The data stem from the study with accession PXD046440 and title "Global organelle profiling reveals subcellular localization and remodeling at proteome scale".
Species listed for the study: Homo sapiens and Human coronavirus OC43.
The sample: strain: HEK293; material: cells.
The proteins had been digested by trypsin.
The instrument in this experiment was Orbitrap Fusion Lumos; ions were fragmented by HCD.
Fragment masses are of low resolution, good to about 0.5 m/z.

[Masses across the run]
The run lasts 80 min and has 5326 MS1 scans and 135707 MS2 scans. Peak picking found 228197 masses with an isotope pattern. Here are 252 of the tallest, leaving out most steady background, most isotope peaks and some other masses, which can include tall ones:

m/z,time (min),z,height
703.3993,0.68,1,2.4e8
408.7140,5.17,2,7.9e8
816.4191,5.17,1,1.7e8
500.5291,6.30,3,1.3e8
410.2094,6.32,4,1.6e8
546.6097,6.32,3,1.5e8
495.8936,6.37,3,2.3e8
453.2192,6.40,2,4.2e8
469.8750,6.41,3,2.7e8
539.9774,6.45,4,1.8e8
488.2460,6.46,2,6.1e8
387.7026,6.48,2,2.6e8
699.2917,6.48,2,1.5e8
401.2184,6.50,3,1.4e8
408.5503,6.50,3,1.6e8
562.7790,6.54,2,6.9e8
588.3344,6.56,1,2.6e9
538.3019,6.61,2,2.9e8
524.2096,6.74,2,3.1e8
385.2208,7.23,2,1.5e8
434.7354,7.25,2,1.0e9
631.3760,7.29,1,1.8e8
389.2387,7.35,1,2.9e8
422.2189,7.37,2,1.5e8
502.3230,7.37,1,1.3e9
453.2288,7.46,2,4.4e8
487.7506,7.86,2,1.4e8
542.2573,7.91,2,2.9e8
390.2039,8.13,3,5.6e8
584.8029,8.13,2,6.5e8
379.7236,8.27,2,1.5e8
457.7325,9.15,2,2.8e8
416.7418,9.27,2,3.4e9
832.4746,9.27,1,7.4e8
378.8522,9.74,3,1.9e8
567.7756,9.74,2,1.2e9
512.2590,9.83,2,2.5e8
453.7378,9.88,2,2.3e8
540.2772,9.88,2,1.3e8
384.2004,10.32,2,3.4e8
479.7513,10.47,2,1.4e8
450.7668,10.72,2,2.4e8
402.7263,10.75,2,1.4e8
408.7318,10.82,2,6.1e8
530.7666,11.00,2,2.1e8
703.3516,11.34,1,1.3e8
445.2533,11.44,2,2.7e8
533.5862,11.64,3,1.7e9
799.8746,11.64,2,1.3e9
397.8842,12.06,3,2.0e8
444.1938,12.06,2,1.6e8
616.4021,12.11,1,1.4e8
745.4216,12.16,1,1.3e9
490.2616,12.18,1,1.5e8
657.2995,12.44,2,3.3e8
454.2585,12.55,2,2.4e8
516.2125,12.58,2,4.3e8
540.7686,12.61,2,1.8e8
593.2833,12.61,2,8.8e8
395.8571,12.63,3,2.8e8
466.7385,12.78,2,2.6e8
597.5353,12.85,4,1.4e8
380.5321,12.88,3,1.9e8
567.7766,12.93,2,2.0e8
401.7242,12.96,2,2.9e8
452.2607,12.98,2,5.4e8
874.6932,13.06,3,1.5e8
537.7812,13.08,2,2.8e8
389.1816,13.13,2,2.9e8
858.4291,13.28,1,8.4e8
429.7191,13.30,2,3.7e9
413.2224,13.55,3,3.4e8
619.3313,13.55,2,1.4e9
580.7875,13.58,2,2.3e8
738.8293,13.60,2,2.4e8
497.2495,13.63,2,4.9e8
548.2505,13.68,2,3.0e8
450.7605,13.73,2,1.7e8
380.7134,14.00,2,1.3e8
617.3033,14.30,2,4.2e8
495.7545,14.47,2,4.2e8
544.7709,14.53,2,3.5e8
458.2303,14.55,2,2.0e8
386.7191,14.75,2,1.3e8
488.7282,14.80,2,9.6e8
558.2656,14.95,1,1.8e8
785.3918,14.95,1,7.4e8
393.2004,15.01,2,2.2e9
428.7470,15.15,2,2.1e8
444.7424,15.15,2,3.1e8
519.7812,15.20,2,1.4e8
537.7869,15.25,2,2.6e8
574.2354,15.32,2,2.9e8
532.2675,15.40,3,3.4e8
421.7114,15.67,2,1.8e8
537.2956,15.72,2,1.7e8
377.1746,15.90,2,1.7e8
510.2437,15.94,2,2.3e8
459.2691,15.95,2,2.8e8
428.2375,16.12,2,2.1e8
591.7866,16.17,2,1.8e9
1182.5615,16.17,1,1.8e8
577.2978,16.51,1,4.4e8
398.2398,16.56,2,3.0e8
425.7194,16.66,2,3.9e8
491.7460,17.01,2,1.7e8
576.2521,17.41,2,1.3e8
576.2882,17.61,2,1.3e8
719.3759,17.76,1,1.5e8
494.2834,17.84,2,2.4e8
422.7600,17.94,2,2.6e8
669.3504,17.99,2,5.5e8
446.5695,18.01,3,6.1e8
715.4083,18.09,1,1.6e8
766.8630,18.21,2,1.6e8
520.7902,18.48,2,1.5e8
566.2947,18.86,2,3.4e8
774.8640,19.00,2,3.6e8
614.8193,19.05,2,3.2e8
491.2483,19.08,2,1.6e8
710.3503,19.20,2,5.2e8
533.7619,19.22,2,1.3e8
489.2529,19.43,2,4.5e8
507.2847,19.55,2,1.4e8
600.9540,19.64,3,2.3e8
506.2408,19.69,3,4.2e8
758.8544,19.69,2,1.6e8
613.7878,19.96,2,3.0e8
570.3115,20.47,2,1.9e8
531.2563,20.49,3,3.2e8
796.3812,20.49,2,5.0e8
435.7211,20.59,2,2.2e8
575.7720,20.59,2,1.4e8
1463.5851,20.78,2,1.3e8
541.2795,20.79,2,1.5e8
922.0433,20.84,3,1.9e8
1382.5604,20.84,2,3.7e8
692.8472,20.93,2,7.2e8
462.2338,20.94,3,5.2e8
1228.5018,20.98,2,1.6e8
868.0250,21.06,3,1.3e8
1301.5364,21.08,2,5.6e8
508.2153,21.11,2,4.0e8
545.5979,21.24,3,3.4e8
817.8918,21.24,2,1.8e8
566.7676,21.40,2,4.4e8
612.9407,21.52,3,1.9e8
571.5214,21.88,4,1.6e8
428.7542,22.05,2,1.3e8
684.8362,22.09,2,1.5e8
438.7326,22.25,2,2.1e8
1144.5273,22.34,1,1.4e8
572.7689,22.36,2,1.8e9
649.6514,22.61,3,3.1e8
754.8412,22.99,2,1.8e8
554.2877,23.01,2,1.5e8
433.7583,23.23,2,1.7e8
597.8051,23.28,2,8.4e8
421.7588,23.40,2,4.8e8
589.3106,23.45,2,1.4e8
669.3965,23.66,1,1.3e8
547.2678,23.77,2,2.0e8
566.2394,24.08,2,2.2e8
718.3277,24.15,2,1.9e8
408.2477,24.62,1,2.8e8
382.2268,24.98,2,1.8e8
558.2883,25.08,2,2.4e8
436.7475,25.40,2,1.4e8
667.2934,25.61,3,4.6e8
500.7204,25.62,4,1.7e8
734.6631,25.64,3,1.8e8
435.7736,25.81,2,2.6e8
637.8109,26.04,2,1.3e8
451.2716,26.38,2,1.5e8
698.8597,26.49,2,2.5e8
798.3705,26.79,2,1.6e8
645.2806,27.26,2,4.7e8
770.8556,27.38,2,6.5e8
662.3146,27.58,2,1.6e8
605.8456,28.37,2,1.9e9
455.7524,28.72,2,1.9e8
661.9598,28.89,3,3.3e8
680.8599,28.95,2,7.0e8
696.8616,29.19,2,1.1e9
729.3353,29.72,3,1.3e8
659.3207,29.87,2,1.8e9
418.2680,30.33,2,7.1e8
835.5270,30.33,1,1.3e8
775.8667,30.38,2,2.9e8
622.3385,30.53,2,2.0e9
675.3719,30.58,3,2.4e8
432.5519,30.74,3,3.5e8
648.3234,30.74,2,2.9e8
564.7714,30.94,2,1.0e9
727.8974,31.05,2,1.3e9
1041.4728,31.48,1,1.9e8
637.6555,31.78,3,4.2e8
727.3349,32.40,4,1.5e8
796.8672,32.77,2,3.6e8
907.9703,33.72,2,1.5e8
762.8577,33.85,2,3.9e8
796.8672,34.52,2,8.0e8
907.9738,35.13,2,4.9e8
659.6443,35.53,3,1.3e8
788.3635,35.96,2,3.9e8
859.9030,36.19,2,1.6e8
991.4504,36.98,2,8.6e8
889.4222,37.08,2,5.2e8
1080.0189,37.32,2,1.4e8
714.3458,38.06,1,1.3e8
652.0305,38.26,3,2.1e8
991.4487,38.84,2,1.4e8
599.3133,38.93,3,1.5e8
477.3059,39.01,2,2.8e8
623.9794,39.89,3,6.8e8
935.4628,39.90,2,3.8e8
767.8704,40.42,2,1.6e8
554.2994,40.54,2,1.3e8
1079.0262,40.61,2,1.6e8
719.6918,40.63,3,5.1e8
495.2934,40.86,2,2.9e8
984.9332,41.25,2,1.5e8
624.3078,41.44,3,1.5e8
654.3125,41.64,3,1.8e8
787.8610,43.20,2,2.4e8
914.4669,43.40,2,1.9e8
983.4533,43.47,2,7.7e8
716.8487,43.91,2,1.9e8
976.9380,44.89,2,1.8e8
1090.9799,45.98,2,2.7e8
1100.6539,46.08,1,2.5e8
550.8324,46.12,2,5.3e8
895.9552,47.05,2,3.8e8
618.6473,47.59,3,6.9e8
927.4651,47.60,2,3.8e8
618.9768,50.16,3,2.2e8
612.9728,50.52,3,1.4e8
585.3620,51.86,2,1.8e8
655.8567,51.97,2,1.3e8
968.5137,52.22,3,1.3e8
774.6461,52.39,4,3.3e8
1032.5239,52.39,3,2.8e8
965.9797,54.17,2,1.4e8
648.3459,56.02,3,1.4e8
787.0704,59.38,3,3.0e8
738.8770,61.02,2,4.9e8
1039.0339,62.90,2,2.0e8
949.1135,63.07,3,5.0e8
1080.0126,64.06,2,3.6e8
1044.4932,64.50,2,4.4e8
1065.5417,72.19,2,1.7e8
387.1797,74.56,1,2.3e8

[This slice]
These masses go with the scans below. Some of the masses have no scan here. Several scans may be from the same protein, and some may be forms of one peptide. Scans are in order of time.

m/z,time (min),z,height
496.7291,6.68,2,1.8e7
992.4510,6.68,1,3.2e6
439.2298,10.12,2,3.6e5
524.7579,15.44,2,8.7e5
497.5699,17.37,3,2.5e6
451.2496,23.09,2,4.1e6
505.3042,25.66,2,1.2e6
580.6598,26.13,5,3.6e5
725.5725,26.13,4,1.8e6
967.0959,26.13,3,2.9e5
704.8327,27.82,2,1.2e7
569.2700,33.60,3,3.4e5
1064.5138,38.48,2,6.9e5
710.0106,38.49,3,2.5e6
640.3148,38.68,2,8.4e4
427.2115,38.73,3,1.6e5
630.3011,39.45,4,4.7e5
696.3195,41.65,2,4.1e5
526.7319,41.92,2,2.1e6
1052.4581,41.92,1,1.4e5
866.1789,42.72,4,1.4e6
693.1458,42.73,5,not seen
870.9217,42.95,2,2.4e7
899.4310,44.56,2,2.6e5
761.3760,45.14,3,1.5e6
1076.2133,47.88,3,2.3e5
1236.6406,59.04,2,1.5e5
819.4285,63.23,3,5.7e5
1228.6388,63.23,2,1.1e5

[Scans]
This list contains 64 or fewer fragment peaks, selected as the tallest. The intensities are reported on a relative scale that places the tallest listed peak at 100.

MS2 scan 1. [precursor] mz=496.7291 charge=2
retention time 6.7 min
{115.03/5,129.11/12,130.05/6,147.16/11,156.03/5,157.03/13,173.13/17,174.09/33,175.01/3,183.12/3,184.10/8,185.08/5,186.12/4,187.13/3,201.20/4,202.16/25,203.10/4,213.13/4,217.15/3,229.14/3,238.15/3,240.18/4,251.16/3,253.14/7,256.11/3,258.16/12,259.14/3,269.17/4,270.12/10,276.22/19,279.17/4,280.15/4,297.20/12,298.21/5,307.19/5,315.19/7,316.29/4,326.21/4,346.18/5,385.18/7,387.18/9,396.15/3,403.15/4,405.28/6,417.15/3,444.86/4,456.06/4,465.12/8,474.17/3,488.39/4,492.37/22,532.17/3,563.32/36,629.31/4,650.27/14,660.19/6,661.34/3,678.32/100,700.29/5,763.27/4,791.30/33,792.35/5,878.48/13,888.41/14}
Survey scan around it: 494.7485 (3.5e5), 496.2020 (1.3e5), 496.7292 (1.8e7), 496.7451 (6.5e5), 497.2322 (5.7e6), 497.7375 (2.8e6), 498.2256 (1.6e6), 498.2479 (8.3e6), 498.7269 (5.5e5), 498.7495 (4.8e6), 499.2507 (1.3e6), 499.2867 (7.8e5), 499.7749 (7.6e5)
Ion assignments: 129.11 y1-H2O | 147.16 y1 | 174.09 a2 | 184.10 b2-H2O | 202.16 b2 | 258.16 y2-H2O | 276.22 y2 | 297.20 b3-H2O | 315.19 b3 | 387.18 y3-H2O or y7-H2O^2 | 405.28 y3 | 474.17 y4-H2O | 492.37 y4 | 563.32 y5 | 678.32 y6 | 700.29 b7-NH3 | 791.30 y7 | 792.35 y7 M+1 | 878.48 y8
Peptide: NSIDASEEK, almost certain, 99%

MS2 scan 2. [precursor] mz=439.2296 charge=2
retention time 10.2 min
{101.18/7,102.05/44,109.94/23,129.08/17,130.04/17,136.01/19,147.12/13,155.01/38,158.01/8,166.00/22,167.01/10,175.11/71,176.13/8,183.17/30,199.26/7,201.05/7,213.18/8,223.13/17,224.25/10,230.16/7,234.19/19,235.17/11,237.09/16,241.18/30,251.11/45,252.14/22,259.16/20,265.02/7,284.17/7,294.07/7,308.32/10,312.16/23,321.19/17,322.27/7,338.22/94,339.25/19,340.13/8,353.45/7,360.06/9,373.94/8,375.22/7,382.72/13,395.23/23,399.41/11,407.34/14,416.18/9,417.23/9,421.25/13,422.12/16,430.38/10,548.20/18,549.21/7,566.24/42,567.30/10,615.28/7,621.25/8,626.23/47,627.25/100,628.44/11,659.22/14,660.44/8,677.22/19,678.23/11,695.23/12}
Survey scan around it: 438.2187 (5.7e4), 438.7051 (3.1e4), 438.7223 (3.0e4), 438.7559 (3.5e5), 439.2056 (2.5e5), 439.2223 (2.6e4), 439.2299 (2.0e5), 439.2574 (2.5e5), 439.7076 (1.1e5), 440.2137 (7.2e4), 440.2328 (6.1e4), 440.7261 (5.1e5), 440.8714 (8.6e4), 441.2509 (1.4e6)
Ion assignments: 109.94 immonium H | 136.01 immonium Y | 175.11 y1 | 223.13 a2 | 251.11 b2 | 294.07 y2-H2O | 312.16 y2 | 395.23 y3-H2O | 430.38 p-H2O^2 | 548.20 b5-H2O | 549.21 b5-H2O M+1 | 566.24 b5 | 567.30 b5 M+1 | 627.25 y5 | 628.44 y5 M+1
Peptide: SYLTTHR, about even, 40%; else RHQGSHR, less likely, 10%
Another sequence also explains some of the peaks.

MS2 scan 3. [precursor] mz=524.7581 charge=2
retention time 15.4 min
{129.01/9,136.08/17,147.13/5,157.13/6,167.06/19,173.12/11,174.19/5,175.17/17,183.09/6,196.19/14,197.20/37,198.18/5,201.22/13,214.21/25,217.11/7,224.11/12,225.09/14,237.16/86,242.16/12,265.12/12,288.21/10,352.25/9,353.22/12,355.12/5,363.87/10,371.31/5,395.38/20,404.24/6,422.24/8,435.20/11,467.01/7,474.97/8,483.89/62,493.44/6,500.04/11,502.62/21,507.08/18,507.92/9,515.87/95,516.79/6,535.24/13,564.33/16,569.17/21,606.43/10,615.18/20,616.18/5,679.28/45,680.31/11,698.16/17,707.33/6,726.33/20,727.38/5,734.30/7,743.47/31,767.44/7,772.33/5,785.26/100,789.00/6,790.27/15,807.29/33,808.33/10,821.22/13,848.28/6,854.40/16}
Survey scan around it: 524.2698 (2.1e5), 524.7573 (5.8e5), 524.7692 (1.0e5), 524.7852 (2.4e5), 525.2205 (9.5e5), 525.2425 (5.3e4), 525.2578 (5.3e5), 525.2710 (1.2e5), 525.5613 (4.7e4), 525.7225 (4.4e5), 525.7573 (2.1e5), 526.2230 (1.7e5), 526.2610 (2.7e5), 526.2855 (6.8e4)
Ion assignments: 157.13 y1-H2O | 175.17 y1 | 214.21 a2 | 224.11 b2-H2O | 225.09 b2-NH3 | 242.16 b2 | 288.21 y2 | 352.25 b3-H2O | 353.22 b3-NH3 | 404.24 y6^2 | 435.20 y3 | 515.87 p-H2O^2 | 564.33 y4 | 679.28 y5 | 680.31 y5 M+1 | 807.29 y6 | 808.33 y6 M+1
Peptide: QLQDEM(+15.99)LR, almost certain, 98%

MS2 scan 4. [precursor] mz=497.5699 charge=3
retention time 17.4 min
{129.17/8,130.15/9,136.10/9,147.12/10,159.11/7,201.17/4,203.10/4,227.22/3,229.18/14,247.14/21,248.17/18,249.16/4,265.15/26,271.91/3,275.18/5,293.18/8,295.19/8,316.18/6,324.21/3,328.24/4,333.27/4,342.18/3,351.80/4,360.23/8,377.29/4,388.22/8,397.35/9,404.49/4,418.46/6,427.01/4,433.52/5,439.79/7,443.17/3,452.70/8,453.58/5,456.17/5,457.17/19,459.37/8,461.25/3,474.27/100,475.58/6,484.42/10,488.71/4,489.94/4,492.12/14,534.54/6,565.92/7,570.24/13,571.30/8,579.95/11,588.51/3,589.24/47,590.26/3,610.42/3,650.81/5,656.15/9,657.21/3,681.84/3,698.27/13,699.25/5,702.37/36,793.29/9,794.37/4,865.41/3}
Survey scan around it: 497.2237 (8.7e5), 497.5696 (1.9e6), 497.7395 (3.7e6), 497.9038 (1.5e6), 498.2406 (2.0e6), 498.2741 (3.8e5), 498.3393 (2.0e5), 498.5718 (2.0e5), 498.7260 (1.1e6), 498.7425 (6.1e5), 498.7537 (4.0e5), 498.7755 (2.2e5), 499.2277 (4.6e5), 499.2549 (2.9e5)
Ion assignments: 136.10 immonium Y | 147.12 y1 | 159.11 immonium W | 229.18 b4^2 | 265.15 y5^3 | 333.27 y2 | 397.35 y5^2 | 457.17 b4 | 459.37 y10^3 | 461.25 y6^2 | 570.24 b5 | 579.95 b9^2 | 610.42 y9^2 | 656.15 y4 | 657.21 y4 M+1 | 698.27 b6 | 699.25 b6 M+1 | 793.29 y5 | 794.37 y5 M+1
Peptide: DRNALQHC(+57.02)YWK, almost certain, 99%

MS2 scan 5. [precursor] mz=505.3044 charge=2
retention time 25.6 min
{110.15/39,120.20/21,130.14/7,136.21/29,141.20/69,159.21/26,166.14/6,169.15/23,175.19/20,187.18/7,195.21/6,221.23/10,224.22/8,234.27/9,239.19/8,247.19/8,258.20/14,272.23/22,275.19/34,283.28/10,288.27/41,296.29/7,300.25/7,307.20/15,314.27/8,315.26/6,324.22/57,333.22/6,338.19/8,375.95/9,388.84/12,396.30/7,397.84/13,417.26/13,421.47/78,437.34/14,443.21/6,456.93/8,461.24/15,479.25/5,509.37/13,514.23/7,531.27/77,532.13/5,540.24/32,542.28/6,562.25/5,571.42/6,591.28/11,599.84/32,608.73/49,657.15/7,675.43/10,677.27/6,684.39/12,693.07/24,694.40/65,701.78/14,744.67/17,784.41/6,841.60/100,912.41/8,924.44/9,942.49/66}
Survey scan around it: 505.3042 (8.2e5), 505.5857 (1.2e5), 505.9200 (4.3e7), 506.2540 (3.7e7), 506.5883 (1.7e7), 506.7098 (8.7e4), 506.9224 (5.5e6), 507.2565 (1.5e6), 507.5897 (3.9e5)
Ion assignments: no assignments
Peptide: not identified

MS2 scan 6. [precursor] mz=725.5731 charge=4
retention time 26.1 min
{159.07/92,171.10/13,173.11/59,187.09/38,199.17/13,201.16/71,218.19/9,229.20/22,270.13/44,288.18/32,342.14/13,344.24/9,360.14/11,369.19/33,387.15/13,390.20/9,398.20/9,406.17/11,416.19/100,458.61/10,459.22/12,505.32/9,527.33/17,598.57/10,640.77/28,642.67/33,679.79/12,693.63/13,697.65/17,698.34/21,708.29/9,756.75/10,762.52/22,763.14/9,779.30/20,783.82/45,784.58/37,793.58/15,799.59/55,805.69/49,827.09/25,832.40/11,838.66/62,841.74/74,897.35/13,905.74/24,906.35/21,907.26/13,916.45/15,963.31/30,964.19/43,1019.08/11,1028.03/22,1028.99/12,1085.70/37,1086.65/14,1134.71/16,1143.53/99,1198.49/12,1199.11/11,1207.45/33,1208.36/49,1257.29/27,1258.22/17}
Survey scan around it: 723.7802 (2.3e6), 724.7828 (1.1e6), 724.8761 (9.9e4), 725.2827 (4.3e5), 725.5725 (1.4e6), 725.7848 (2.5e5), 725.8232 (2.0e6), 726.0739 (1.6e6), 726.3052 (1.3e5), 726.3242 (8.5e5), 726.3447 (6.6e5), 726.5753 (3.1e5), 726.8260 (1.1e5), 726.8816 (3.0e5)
Ion assignments: 159.07 a2 | 187.09 b2 | 270.13 b3-H2O | 288.18 b3 | 369.19 b4-H2O | 387.15 b4 | 390.20 y7^2 | 406.17 y4 | 505.32 y5 | 527.33 y9^2 | 642.67 y17^3 or y6 | 762.52 y20^3 or y7-NH3 | 779.30 y7 | 783.82 y14^2 | 805.69 y21^3 | 838.66 y22^3 | 841.74 y15^2 | 906.35 y16^2 | 916.45 y8 | 963.31 y17^2 | 1019.08 y18-H2O^2 | 1028.03 y18^2 | 1085.70 y19^2 | 1198.49 b21^2 or y21-H2O^2 | 1207.45 y21^2 | 1257.29 y22^2
Peptide: SVTVVEDDEDEDGDDLLHHHHVSGSR, almost certain, 99%

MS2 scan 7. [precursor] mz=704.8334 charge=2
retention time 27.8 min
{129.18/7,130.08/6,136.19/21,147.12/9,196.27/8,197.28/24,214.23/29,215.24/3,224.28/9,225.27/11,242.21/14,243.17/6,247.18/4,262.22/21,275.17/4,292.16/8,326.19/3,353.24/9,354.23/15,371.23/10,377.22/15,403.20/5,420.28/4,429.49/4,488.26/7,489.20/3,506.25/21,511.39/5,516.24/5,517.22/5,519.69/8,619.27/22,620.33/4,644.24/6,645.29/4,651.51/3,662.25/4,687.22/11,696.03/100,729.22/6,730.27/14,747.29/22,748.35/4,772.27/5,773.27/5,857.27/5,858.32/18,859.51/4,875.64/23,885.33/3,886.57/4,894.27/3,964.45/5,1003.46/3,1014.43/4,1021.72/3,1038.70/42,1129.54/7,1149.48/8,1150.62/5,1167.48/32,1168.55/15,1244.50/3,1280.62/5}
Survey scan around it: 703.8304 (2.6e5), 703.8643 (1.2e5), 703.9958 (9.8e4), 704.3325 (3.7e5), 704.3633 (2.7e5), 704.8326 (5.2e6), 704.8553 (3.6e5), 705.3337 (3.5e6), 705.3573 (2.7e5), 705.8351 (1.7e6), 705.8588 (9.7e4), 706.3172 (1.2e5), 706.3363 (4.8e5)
Ion assignments: 129.18 y1-H2O | 136.19 immonium Y | 147.12 y1 | 214.23 a2 | 224.28 b2-H2O | 225.27 b2-NH3 | 242.21 b2 | 262.22 y2 | 353.24 b3-H2O | 354.23 b3-NH3 | 371.23 b3 | 377.22 y3 | 488.26 y4-H2O | 506.25 y4 | 516.24 b4-H2O | 519.69 y8^2 | 619.27 y5 | 620.33 y5 M+1 | 662.25 b5 | 696.03 p-H2O^2 | 730.27 y6-NH3 | 747.29 y6 | 748.35 y6 M+1 | 886.57 b7-NH3 | 1014.43 b8-H2O | 1038.70 y8 | 1129.54 b9-H2O | 1149.48 y9-H2O | 1167.48 y9 | 1168.55 y9 M+1 | 1244.50 b10-H2O | 1280.62 y10
Peptide: QLEYQQLEDDK, almost certain, 99%

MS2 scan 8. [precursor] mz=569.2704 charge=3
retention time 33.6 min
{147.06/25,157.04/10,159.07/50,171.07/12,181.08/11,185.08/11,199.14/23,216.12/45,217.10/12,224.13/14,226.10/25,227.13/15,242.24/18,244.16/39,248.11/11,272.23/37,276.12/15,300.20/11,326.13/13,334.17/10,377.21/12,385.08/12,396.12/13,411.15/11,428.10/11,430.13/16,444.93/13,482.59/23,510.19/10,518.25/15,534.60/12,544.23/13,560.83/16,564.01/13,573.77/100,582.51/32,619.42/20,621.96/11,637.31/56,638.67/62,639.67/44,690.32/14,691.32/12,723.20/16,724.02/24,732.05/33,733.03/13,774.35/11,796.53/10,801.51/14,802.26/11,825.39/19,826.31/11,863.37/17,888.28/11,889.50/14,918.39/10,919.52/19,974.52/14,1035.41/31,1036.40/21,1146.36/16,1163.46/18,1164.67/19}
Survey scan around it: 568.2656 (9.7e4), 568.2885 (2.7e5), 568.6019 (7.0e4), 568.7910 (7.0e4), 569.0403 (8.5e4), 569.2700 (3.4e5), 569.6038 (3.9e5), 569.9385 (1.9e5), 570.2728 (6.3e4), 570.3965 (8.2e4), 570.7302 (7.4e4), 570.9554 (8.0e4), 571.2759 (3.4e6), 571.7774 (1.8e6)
Ion assignments: 147.06 y1 | 159.07 immonium W | 216.12 a2 | 226.10 b2-H2O | 244.16 b2 | 272.23 b4^2 | 276.12 y2 | 377.21 y3 | 430.13 b3 | 444.93 y7^2 | 518.25 y8^2 | 582.51 y9^2 | 637.31 y5 | 638.67 y10^2 | 732.05 y11^2 | 774.35 y6 | 796.53 y12^2 | 888.28 y7 | 1035.41 y8 | 1036.40 y8 M+1 | 1163.46 y9
Peptide: NEWIQFNHPYTEK, almost certain, 99%

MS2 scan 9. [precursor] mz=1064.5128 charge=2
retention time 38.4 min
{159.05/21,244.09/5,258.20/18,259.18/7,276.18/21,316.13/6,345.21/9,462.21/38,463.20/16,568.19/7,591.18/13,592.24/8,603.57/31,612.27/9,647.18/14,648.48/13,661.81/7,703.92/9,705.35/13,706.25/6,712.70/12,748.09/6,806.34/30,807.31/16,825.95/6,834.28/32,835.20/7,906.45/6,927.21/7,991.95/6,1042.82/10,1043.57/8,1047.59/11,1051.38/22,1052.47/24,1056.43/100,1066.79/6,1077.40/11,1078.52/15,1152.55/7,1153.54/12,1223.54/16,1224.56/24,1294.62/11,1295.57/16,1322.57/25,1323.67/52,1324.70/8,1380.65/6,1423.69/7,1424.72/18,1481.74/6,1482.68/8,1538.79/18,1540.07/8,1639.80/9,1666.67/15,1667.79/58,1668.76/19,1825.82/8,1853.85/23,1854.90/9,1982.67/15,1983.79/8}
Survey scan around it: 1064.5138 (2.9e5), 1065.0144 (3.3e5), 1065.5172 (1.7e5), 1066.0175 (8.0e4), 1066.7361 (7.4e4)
Ion assignments: 159.05 immonium W | 258.20 b2 | 276.18 y2 | 462.21 y3 | 463.20 y3 M+1 | 591.18 y4 | 612.27 b11^2 | 647.18 b5 | 661.81 b12^2 | 705.35 y5 | 706.25 y5 M+1 | 806.34 y6 | 834.28 b15^2 | 1051.38 b9 | 1056.43 p-NH3^2 | 1077.40 y9 | 1152.55 b10 | 1223.54 b11 | 1294.62 a12 | 1322.57 b12 | 1380.65 y12 | 1423.69 b13 | 1481.74 y13 | 1666.67 b15 | 1853.85 y16-NH3 | 1854.90 y16-NH3 M+1
Peptide: RTFLETSTDTAVTNEWEK, almost certain, 99%

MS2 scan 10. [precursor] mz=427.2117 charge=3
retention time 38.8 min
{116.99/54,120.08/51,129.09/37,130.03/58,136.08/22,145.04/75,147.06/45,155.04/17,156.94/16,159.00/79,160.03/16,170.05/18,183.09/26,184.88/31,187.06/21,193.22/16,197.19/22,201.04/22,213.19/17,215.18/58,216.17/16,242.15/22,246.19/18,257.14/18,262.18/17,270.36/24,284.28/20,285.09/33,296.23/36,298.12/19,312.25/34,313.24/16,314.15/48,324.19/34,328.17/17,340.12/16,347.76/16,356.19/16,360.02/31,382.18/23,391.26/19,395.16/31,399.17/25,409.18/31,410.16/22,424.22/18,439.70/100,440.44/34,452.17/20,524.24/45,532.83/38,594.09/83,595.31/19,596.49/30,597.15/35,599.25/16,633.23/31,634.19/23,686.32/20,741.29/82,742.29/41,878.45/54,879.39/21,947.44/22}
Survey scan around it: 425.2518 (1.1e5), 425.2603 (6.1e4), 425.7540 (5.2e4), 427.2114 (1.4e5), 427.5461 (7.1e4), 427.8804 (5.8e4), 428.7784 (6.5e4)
Ion assignments: 116.99 a2 | 120.08 immonium F | 129.09 y1-H2O | 145.04 b2 | 147.06 y1 | 159.00 immonium W | 246.19 y2 | 270.36 b5^2 | 298.12 y5^2 | 360.02 y3 | 439.70 y7^2 | 532.83 y8^2 | 594.09 y5 | 597.15 y10^2 | 686.32 b6 | 741.29 y6 | 742.29 y6 M+1 | 878.45 y7 | 879.39 y7 M+1
Peptide: SGAWHFSFNVK, almost certain, 99%

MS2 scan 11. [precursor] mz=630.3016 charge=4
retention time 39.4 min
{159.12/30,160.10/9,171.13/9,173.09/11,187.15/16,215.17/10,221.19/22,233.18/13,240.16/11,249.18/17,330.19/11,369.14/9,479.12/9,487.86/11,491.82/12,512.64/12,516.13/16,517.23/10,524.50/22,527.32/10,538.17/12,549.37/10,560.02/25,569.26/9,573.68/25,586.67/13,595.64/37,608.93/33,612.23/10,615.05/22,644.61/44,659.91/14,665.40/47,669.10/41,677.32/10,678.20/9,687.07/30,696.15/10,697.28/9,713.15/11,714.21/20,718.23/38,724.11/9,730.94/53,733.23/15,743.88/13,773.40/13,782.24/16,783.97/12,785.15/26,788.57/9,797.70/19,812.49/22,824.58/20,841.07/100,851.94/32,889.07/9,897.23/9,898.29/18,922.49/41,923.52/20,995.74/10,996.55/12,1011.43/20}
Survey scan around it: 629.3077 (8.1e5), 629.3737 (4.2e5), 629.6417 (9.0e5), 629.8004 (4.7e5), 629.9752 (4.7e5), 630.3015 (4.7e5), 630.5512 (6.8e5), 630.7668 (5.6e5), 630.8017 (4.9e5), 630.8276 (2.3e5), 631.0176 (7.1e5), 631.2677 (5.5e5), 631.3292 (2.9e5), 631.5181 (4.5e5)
Ion assignments: 369.14 b3-H2O | 527.32 y4 | 560.02 y11-H3PO4^2 | 595.64 y12-H3PO4^2 | 608.93 y11^2 | 644.61 y12^2 | 669.10 y13-H3PO4^2 or y18^3 | 687.07 b12^2 | 714.21 b6 | 718.23 y13^2 | 782.24 y14^2 or b21^3 | 897.23 b17-H3PO4^2 | 996.55 b18^2
Peptide: EEQQQALEQFAAAAAHS(+79.97)TPVRR, about even, 45%; else EEQQQALEQFAAAAAHST(+79.97)PVRR, about even, 40%
The doubt is over which residue is modified.

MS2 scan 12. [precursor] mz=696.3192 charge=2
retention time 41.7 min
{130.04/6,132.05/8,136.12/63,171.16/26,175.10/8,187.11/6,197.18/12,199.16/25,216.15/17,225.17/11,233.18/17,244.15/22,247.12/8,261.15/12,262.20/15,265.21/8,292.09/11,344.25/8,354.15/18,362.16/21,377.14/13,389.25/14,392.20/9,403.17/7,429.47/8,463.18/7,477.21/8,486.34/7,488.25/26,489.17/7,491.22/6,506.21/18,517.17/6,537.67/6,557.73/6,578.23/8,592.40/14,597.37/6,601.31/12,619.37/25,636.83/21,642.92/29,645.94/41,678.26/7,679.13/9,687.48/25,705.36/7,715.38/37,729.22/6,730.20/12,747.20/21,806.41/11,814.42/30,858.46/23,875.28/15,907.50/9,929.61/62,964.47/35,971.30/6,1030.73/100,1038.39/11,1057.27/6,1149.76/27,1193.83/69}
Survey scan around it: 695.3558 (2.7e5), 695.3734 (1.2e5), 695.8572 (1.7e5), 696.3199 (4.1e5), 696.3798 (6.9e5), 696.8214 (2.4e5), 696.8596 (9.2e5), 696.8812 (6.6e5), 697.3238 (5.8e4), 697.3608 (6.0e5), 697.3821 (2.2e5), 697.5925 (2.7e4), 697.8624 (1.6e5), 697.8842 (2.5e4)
Against scan 7, this peptide measures about 17.03 Da lighter. Recurring here: scan 7's y2, y3, y4, y5, y6 and y8. Shifted by that mass: scan 7's b2 to 225.17, b3 to 354.15.
Ion assignments: 130.04 y1-NH3 | 136.12 immonium Y | 197.18 a2 | 225.17 b2 | 244.15 y2-H2O | 262.20 y2 | 354.15 b3 | 377.14 y3 | 488.25 y4-H2O | 506.21 y4 | 517.17 b4 | 601.31 y5-H2O | 619.37 y5 | 687.48 p-H2O^2 | 729.22 y6-H2O | 747.20 y6 | 858.46 y7-NH3 or a7 | 875.28 y7 | 1038.39 y8
Peptide: (-17.03)-QLEYQQLEDDK, almost certain, 99%

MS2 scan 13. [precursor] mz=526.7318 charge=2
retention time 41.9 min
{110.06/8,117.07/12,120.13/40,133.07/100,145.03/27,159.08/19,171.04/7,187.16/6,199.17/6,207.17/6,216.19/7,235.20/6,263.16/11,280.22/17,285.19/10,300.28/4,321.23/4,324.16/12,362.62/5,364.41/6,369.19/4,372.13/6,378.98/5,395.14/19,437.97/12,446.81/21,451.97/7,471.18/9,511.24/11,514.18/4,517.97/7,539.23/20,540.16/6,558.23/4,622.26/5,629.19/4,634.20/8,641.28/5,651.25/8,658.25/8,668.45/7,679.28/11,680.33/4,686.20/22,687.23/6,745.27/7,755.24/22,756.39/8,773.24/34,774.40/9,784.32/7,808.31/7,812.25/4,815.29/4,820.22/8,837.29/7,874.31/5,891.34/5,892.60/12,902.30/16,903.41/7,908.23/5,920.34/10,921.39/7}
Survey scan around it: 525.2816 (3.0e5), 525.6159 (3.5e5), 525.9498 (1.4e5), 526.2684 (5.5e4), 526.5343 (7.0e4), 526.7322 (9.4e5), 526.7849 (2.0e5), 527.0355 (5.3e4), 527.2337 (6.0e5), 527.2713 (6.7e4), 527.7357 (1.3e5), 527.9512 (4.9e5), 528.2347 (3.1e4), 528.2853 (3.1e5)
Relative to scan 10, the neutral mass is about 227.16 Da lighter. The peaks in common include scan 10's b2 and b6. Moved by the same mass: scan 10's y3 to 133.07 (y1 here), y6 to 514.18 (y4 here), y7 to 651.25 (y5 here).
Ion assignments: 110.06 immonium H | 117.07 a2 | 120.13 immonium F | 133.07 y1 | 145.03 b2 | 159.08 immonium W | 216.19 b3 | 263.16 y2-NH3 | 280.22 y2 | 511.24 a5 | 514.18 y4 | 539.23 b5 | 540.16 b5 M+1 | 634.20 y5-NH3 | 651.25 y5 | 658.25 a6 | 686.20 b6 | 687.23 b6 M+1 | 745.27 a7 | 755.24 b7-H2O | 756.39 b7-H2O M+1 | 773.24 b7 | 774.40 b7 M+1 | 820.22 y6-NH3 | 837.29 y6 | 891.34 y7-NH3 | 902.30 b8-H2O | 903.41 b8-H2O M+1 | 920.34 b8 | 921.39 b8 M+1
Peptide: SGAWHFSFN, almost certain, 99%

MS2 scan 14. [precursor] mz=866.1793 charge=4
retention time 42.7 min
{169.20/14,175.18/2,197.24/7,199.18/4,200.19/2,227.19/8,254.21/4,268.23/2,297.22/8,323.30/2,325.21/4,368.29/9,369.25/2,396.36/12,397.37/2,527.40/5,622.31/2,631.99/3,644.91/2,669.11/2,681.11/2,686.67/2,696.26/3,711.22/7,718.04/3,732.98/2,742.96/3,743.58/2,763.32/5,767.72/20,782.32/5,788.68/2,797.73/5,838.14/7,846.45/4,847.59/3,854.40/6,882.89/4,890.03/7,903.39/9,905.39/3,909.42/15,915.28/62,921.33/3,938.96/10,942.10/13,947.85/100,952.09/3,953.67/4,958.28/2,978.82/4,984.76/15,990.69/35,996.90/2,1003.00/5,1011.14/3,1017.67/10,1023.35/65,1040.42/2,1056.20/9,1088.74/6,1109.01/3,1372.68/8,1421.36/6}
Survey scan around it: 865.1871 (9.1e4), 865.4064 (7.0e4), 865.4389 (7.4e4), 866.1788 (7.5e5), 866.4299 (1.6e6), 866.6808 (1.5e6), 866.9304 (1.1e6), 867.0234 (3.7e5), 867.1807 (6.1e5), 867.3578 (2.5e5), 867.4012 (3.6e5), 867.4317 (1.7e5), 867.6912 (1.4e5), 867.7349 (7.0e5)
Ion assignments: 175.18 y1 | 297.22 b4 | 368.29 a5 | 396.36 b5 | 397.37 b5 M+1 | 527.40 y4 | 622.31 b7 | 718.04 y13^2 | 732.98 y14-H3PO4^2 | 846.45 y15^2 | 903.39 y16^2 | 905.39 y8-H3PO4 | 915.28 y24^3 | 938.96 y17^2 | 947.85 y25^3 | 953.67 y18-H3PO4^2 | 990.69 y26^3 | 1017.67 y19-H3PO4^2 | 1056.20 y28^3
Peptide: AGAPVPEPPKEEQQQALEQFAAAAAHST(+79.97)PVRR, about even, 50%; else AGAPVPEPPKEEQQQALEQFAAAAAHS(+79.97)TPVRR, about even, 40%
The doubt is over which residue is modified.

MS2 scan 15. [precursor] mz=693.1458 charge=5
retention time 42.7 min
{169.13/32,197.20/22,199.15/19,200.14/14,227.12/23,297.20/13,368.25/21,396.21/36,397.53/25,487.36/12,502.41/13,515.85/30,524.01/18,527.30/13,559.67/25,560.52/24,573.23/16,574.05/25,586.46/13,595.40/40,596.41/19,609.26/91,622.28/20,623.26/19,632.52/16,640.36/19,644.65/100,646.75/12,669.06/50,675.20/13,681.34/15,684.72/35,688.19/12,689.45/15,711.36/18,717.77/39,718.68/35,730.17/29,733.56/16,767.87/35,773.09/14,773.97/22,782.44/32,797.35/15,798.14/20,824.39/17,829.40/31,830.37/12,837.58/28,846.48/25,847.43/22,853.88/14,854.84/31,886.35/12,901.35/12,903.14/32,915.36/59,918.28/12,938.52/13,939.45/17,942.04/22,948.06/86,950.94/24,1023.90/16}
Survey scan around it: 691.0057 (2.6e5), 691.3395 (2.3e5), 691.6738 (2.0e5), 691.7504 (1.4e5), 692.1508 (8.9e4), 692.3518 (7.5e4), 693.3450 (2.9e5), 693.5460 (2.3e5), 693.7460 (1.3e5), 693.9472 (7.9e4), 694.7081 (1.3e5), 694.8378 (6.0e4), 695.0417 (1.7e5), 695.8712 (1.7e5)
Ion assignments: 297.20 b4 | 396.21 b5 | 502.41 y8^2 | 527.30 y4 | 595.40 y12-H3PO4^2 | 622.28 b7 | 644.65 y12^2 | 669.06 y18^3 or y13-H3PO4^2 | 717.77 y13^2 | 730.17 b14^2 | 797.35 y21^3 or y15-H3PO4^2 | 829.40 b16^2 | 846.48 y15^2 | 886.35 b17^2 | 903.14 y16^2 | 938.52 y17^2 | 950.94 b18^2
Peptide: AGAPVPEPPKEEQQQALEQFAAAAAHST(+79.97)PVRR, about even, 50%; else AGAPVPEPPKEEQQQALEQFAAAAAHS(+79.97)TPVRR, about even, 40%
The doubt is over which residue is modified.

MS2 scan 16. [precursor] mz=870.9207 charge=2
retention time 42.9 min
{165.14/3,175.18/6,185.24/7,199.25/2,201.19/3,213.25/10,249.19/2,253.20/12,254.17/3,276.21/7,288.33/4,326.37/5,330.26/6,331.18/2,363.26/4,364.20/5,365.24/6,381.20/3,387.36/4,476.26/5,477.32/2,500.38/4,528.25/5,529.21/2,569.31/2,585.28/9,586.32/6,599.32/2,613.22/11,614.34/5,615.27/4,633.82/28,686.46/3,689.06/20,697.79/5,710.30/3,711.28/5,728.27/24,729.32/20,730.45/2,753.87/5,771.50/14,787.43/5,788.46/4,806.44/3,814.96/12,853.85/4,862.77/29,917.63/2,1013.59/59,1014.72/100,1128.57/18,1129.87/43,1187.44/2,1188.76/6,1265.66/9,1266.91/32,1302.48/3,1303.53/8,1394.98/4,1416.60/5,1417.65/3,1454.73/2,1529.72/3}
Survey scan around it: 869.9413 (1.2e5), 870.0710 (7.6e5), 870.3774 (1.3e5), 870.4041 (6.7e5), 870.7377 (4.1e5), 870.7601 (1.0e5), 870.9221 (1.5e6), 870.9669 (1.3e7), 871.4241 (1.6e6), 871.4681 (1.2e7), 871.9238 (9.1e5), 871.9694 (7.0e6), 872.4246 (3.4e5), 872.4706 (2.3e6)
Ion assignments: 185.24 a2 | 213.25 b2 | 276.21 y2 | 326.37 b3 | 585.28 y10-H2O^2 | 862.77 p-NH3^2 | 1187.44 y10 | 1302.48 y11
Peptide: VILLDGSEYTC(+57.02)DVEK, more likely than not, 65%

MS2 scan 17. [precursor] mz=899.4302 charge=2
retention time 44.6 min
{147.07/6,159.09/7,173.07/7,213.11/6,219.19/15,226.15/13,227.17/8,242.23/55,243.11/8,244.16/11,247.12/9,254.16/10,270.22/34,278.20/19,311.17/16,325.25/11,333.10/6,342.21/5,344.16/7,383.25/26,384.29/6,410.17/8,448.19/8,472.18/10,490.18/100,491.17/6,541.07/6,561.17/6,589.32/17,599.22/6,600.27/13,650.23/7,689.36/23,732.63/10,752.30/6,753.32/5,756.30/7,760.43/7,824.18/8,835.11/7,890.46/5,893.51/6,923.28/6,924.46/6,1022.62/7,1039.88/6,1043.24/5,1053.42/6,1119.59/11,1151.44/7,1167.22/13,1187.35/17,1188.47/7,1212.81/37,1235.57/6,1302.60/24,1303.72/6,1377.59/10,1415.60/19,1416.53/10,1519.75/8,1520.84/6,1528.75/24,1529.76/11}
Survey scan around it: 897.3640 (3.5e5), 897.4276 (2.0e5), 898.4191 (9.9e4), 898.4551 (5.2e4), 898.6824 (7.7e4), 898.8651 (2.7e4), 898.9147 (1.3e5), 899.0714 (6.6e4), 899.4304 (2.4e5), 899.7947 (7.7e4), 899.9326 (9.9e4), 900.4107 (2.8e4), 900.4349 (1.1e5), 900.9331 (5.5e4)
Ion assignments: 147.07 y1 | 242.23 a2 | 270.22 b2 | 383.25 b3 | 384.29 b3 M+1 | 472.18 y4-H2O | 490.18 y4 | 491.17 y4 M+1 | 650.23 y5 | 890.46 p-H2O^2 | 1043.24 y8 | 1187.35 y10 | 1188.47 y10 M+1 | 1302.60 y11 | 1303.72 y11 M+1 | 1415.60 y12 | 1416.53 y12 M+1 | 1528.75 y13 | 1529.76 y13 M+1
Peptide: (+57.02)-VILLDGSEYTC(+57.02)DVEK, more likely than not, 65%

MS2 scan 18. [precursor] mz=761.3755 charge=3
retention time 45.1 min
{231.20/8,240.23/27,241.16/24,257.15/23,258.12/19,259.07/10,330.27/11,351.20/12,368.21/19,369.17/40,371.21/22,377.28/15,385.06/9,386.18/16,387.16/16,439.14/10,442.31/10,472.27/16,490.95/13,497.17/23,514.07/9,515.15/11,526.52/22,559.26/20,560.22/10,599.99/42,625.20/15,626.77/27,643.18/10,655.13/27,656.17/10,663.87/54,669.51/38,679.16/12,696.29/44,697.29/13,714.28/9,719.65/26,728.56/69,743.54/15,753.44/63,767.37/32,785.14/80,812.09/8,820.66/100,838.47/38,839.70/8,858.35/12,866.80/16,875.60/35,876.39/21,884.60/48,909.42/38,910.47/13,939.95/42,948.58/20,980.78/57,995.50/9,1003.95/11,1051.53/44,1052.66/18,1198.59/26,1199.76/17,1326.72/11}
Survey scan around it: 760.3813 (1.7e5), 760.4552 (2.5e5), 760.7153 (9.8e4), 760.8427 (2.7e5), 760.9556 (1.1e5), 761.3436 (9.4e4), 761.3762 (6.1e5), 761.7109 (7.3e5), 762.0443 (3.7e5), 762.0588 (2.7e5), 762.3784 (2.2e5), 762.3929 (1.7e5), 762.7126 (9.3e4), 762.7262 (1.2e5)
Ion assignments: 257.15 y2-NH3 | 351.20 y11^3 | 369.17 b3-H2O | 371.21 y3 | 472.27 y4 | 490.95 y10^2 | 497.17 b4-H2O | 515.15 b4 | 526.52 y11^2 | 559.26 y5 | 560.22 y5 M+1 | 599.99 y12^2 | 625.20 b5-H2O | 643.18 b5 | 663.87 y13^2 | 696.29 y6 | 714.28 b6 | 728.56 y14^2 | 767.37 y7 | 785.14 y15^2 | 820.66 y16^2 | 838.47 y8 | 875.60 y17-H2O^2 | 884.60 y17^2 | 909.42 y9 | 910.47 y9 M+1 | 948.58 y18^2 | 1051.53 y11 | 1052.66 y11 M+1 | 1198.59 y12 | 1199.76 y12 M+1 | 1326.72 y13
Peptide: EEQQQALEQFAAAAAHSTPVR, almost certain, 99%

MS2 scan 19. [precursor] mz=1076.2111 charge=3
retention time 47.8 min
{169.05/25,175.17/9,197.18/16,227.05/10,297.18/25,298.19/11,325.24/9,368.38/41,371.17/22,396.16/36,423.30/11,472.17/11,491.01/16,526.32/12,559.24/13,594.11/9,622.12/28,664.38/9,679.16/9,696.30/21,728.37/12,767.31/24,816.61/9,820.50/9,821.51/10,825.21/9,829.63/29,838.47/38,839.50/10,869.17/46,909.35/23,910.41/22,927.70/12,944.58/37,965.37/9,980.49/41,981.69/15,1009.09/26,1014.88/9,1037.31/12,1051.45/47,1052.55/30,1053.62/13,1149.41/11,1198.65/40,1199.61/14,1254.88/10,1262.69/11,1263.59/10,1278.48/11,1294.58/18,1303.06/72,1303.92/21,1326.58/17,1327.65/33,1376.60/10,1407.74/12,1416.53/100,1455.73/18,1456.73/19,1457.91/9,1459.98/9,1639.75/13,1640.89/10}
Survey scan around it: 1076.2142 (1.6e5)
Ion assignments: 175.17 y1 | 297.18 b4 | 371.17 y3 | 396.16 b5 | 472.17 y4 | 491.01 y10^2 | 526.32 y11^2 | 559.24 y5 | 622.12 b7 | 696.30 y6 | 728.37 y14^2 | 767.31 y7 | 820.50 y16^2 | 838.47 y8 | 839.50 y8 M+1 | 869.17 y24^3 | 909.35 y9 | 944.58 b10 or y26^3 | 980.49 y10 | 1014.88 b19^2 | 1051.45 y11 | 1052.55 y11 M+1 | 1198.65 y12 | 1199.61 y12 M+1 | 1254.88 y23^2 | 1303.06 y24^2 | 1326.58 y13 | 1416.53 y26^2 | 1455.73 y14 | 1456.73 y27-H2O^2 | 1639.75 y16 | 1640.89 y16 M+1
Peptide: AGAPVPEPPKEEQ(+0.98)QQALEQFAAAAAHSTPVR, less likely, 30%; else AGAPVPEPPKEEQQ(+0.98)QALEQFAAAAAHSTPVR, less likely, 25%; else AGAPVPEPPKEEQQQ(+0.98)ALEQFAAAAAHSTPVR, less likely, 20%; else AGAPVPEPPKEEQQQALEQ(+0.98)FAAAAAHSTPVR, less likely, 10%
The doubt is over which residue is modified.

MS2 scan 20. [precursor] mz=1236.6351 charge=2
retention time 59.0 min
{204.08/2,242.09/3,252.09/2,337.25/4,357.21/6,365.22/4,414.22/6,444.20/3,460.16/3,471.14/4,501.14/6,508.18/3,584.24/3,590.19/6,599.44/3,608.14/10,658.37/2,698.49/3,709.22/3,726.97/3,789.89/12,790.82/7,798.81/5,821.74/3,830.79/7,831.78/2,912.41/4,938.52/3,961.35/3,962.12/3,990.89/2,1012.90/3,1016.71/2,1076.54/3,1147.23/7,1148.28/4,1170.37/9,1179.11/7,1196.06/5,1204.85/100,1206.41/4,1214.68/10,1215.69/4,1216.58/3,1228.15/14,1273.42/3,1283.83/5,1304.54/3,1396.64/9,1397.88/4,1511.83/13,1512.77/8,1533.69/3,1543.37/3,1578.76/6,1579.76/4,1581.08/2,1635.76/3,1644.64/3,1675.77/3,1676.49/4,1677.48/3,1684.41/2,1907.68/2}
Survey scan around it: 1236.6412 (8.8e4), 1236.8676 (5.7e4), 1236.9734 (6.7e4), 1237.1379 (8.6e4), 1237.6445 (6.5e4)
Ion assignments: 242.09 y2-H2O | 357.21 y3 | 414.22 y4 | 471.14 b4 | 501.14 y5 | 584.24 b5 | 709.22 y13^2 | 830.79 y15^2 | 961.35 y9 | 1076.54 y10 | 1170.37 b10 or y21-H2O^2 | 1179.11 y21^2 | 1283.83 b11 | 1396.64 b12 | 1511.83 b13 | 1512.77 b13 M+1
Peptide: DLELLLDRSDLIDQM(+15.99)NASGPIK, almost certain, 99%

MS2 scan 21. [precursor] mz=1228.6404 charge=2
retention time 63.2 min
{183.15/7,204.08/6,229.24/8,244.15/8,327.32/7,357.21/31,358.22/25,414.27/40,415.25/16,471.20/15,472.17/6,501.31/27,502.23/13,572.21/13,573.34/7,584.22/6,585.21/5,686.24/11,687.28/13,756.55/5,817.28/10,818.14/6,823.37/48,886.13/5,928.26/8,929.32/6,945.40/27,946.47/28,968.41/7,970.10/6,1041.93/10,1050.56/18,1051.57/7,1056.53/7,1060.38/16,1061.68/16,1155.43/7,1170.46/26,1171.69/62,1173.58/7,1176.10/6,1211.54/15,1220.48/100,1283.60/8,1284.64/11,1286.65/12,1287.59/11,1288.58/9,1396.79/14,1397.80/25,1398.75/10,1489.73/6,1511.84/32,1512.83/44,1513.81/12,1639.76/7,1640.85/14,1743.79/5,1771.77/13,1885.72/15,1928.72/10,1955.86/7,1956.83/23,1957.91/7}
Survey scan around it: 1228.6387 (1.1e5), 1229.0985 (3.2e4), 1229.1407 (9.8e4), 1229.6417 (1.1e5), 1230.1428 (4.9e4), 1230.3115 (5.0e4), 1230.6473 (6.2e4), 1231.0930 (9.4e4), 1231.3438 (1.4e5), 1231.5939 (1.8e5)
Against scan 20, this peptide measures about 15.99 Da lighter. Shared peaks include that scan's b4, b5, b11, b12, b13, y3, y4 and y5. Moved by the same mass: that scan's y9 to 945.40, y10 to 1060.38.
Ion assignments: 229.24 b2 | 357.21 y3 | 414.27 y4 | 415.25 y4 M+1 | 471.20 b4 | 472.17 b4 M+1 | 501.31 y5 | 572.21 y6 | 584.22 b5 | 686.24 y7 | 756.55 b13^2 | 817.28 y8 | 818.14 y8 M+1 | 823.37 y15^2 | 886.13 b15^2 | 945.40 y9 | 968.41 b8 | 1050.56 b19^2 or y19^2 | 1060.38 y10 | 1170.46 b10 | 1173.58 y11 | 1220.48 p-NH3^2 | 1283.60 b11 | 1286.65 y12 | 1287.59 y12 M+1 | 1396.79 b12 | 1511.84 b13 | 1639.76 b14 | 1955.86 b17
Peptide: DLELLLDRSDLIDQMNASGPIK, almost certain, 99%

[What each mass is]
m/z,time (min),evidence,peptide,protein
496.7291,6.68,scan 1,NSIDASEEK,HELLS
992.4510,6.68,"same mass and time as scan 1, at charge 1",NSIDASEEK,HELLS
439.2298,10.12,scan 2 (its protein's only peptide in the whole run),SYLTTHR (only a guess),"ZNF267, if the peptide is right (rests on one peptide)"
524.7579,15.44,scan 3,QLQDEM(+15.99)LR,LMNA
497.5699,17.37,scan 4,DRNALQHC(+57.02)YWK,HELLS
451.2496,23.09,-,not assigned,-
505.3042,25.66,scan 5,not assigned,-
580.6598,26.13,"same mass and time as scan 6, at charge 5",SVTVVEDDEDEDGDDLLHHHHVSGSR,a variant or close relative of LMNA
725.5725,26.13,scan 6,SVTVVEDDEDEDGDDLLHHHHVSGSR,a variant or close relative of LMNA
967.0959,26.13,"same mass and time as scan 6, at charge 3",SVTVVEDDEDEDGDDLLHHHHVSGSR,a variant or close relative of LMNA
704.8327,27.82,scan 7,QLEYQQLEDDK,EPB41L3
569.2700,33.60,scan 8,NEWIQFNHPYTEK,KLHDC2
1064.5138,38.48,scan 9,RTFLETSTDTAVTNEWEK,EPB41L3
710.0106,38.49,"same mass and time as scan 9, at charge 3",RTFLETSTDTAVTNEWEK,EPB41L3
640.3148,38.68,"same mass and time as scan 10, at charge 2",SGAWHFSFNVK,EPB41L3
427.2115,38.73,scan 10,SGAWHFSFNVK,EPB41L3
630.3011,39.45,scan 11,EEQQQALEQFAAAAAHS(+79.97)TPVRR (site uncertain),EPB41L3
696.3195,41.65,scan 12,(-17.03)-QLEYQQLEDDK,EPB41L3
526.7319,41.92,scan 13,SGAWHFSFN,EPB41L3
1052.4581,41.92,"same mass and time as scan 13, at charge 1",SGAWHFSFN,EPB41L3
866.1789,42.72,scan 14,AGAPVPEPPKEEQQQALEQFAAAAAHST(+79.97)PVRR (site uncertain),EPB41L3
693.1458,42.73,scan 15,AGAPVPEPPKEEQQQALEQFAAAAAHST(+79.97)PVRR (site uncertain),EPB41L3
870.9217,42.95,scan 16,VILLDGSEYTC(+57.02)DVEK (uncertain),"EPB41L3, if the peptide is right"
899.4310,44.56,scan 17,(+57.02)-VILLDGSEYTC(+57.02)DVEK (uncertain),"EPB41L3, if the peptide is right"
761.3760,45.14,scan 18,EEQQQALEQFAAAAAHSTPVR,EPB41L3
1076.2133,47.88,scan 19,AGAPVPEPPKEEQ(+0.98)QQALEQFAAAAAHSTPVR (site uncertain),EPB41L3
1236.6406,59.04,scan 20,DLELLLDRSDLIDQM(+15.99)NASGPIK,HELLS
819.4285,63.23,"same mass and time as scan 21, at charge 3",DLELLLDRSDLIDQMNASGPIK,HELLS
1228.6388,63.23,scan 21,DLELLLDRSDLIDQMNASGPIK,HELLS

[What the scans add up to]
- Scans 1, 4, 20 and 21: 3 peptides of Lymphoid-specific helicase (HELLS, Q9NRZ9). These scans cover residues 114-122, 339-349 and 796-817 of its 838 residues.
- Scans 3 and 6: 2 peptides of Prelamin-A/C (LMNA, P02545) or of its close relatives.
- Scans 7, 9, 10, 11, 12, 13, 14, 15, 18 and 19: 8 peptides of Band 4.1-like protein 3 (EPB41L3, Q9Y2J2). These scans cover residues 29-60, 76-86, 177-187 and 740-757 of its 1087 residues. Scans 16 and 17 may belong here too.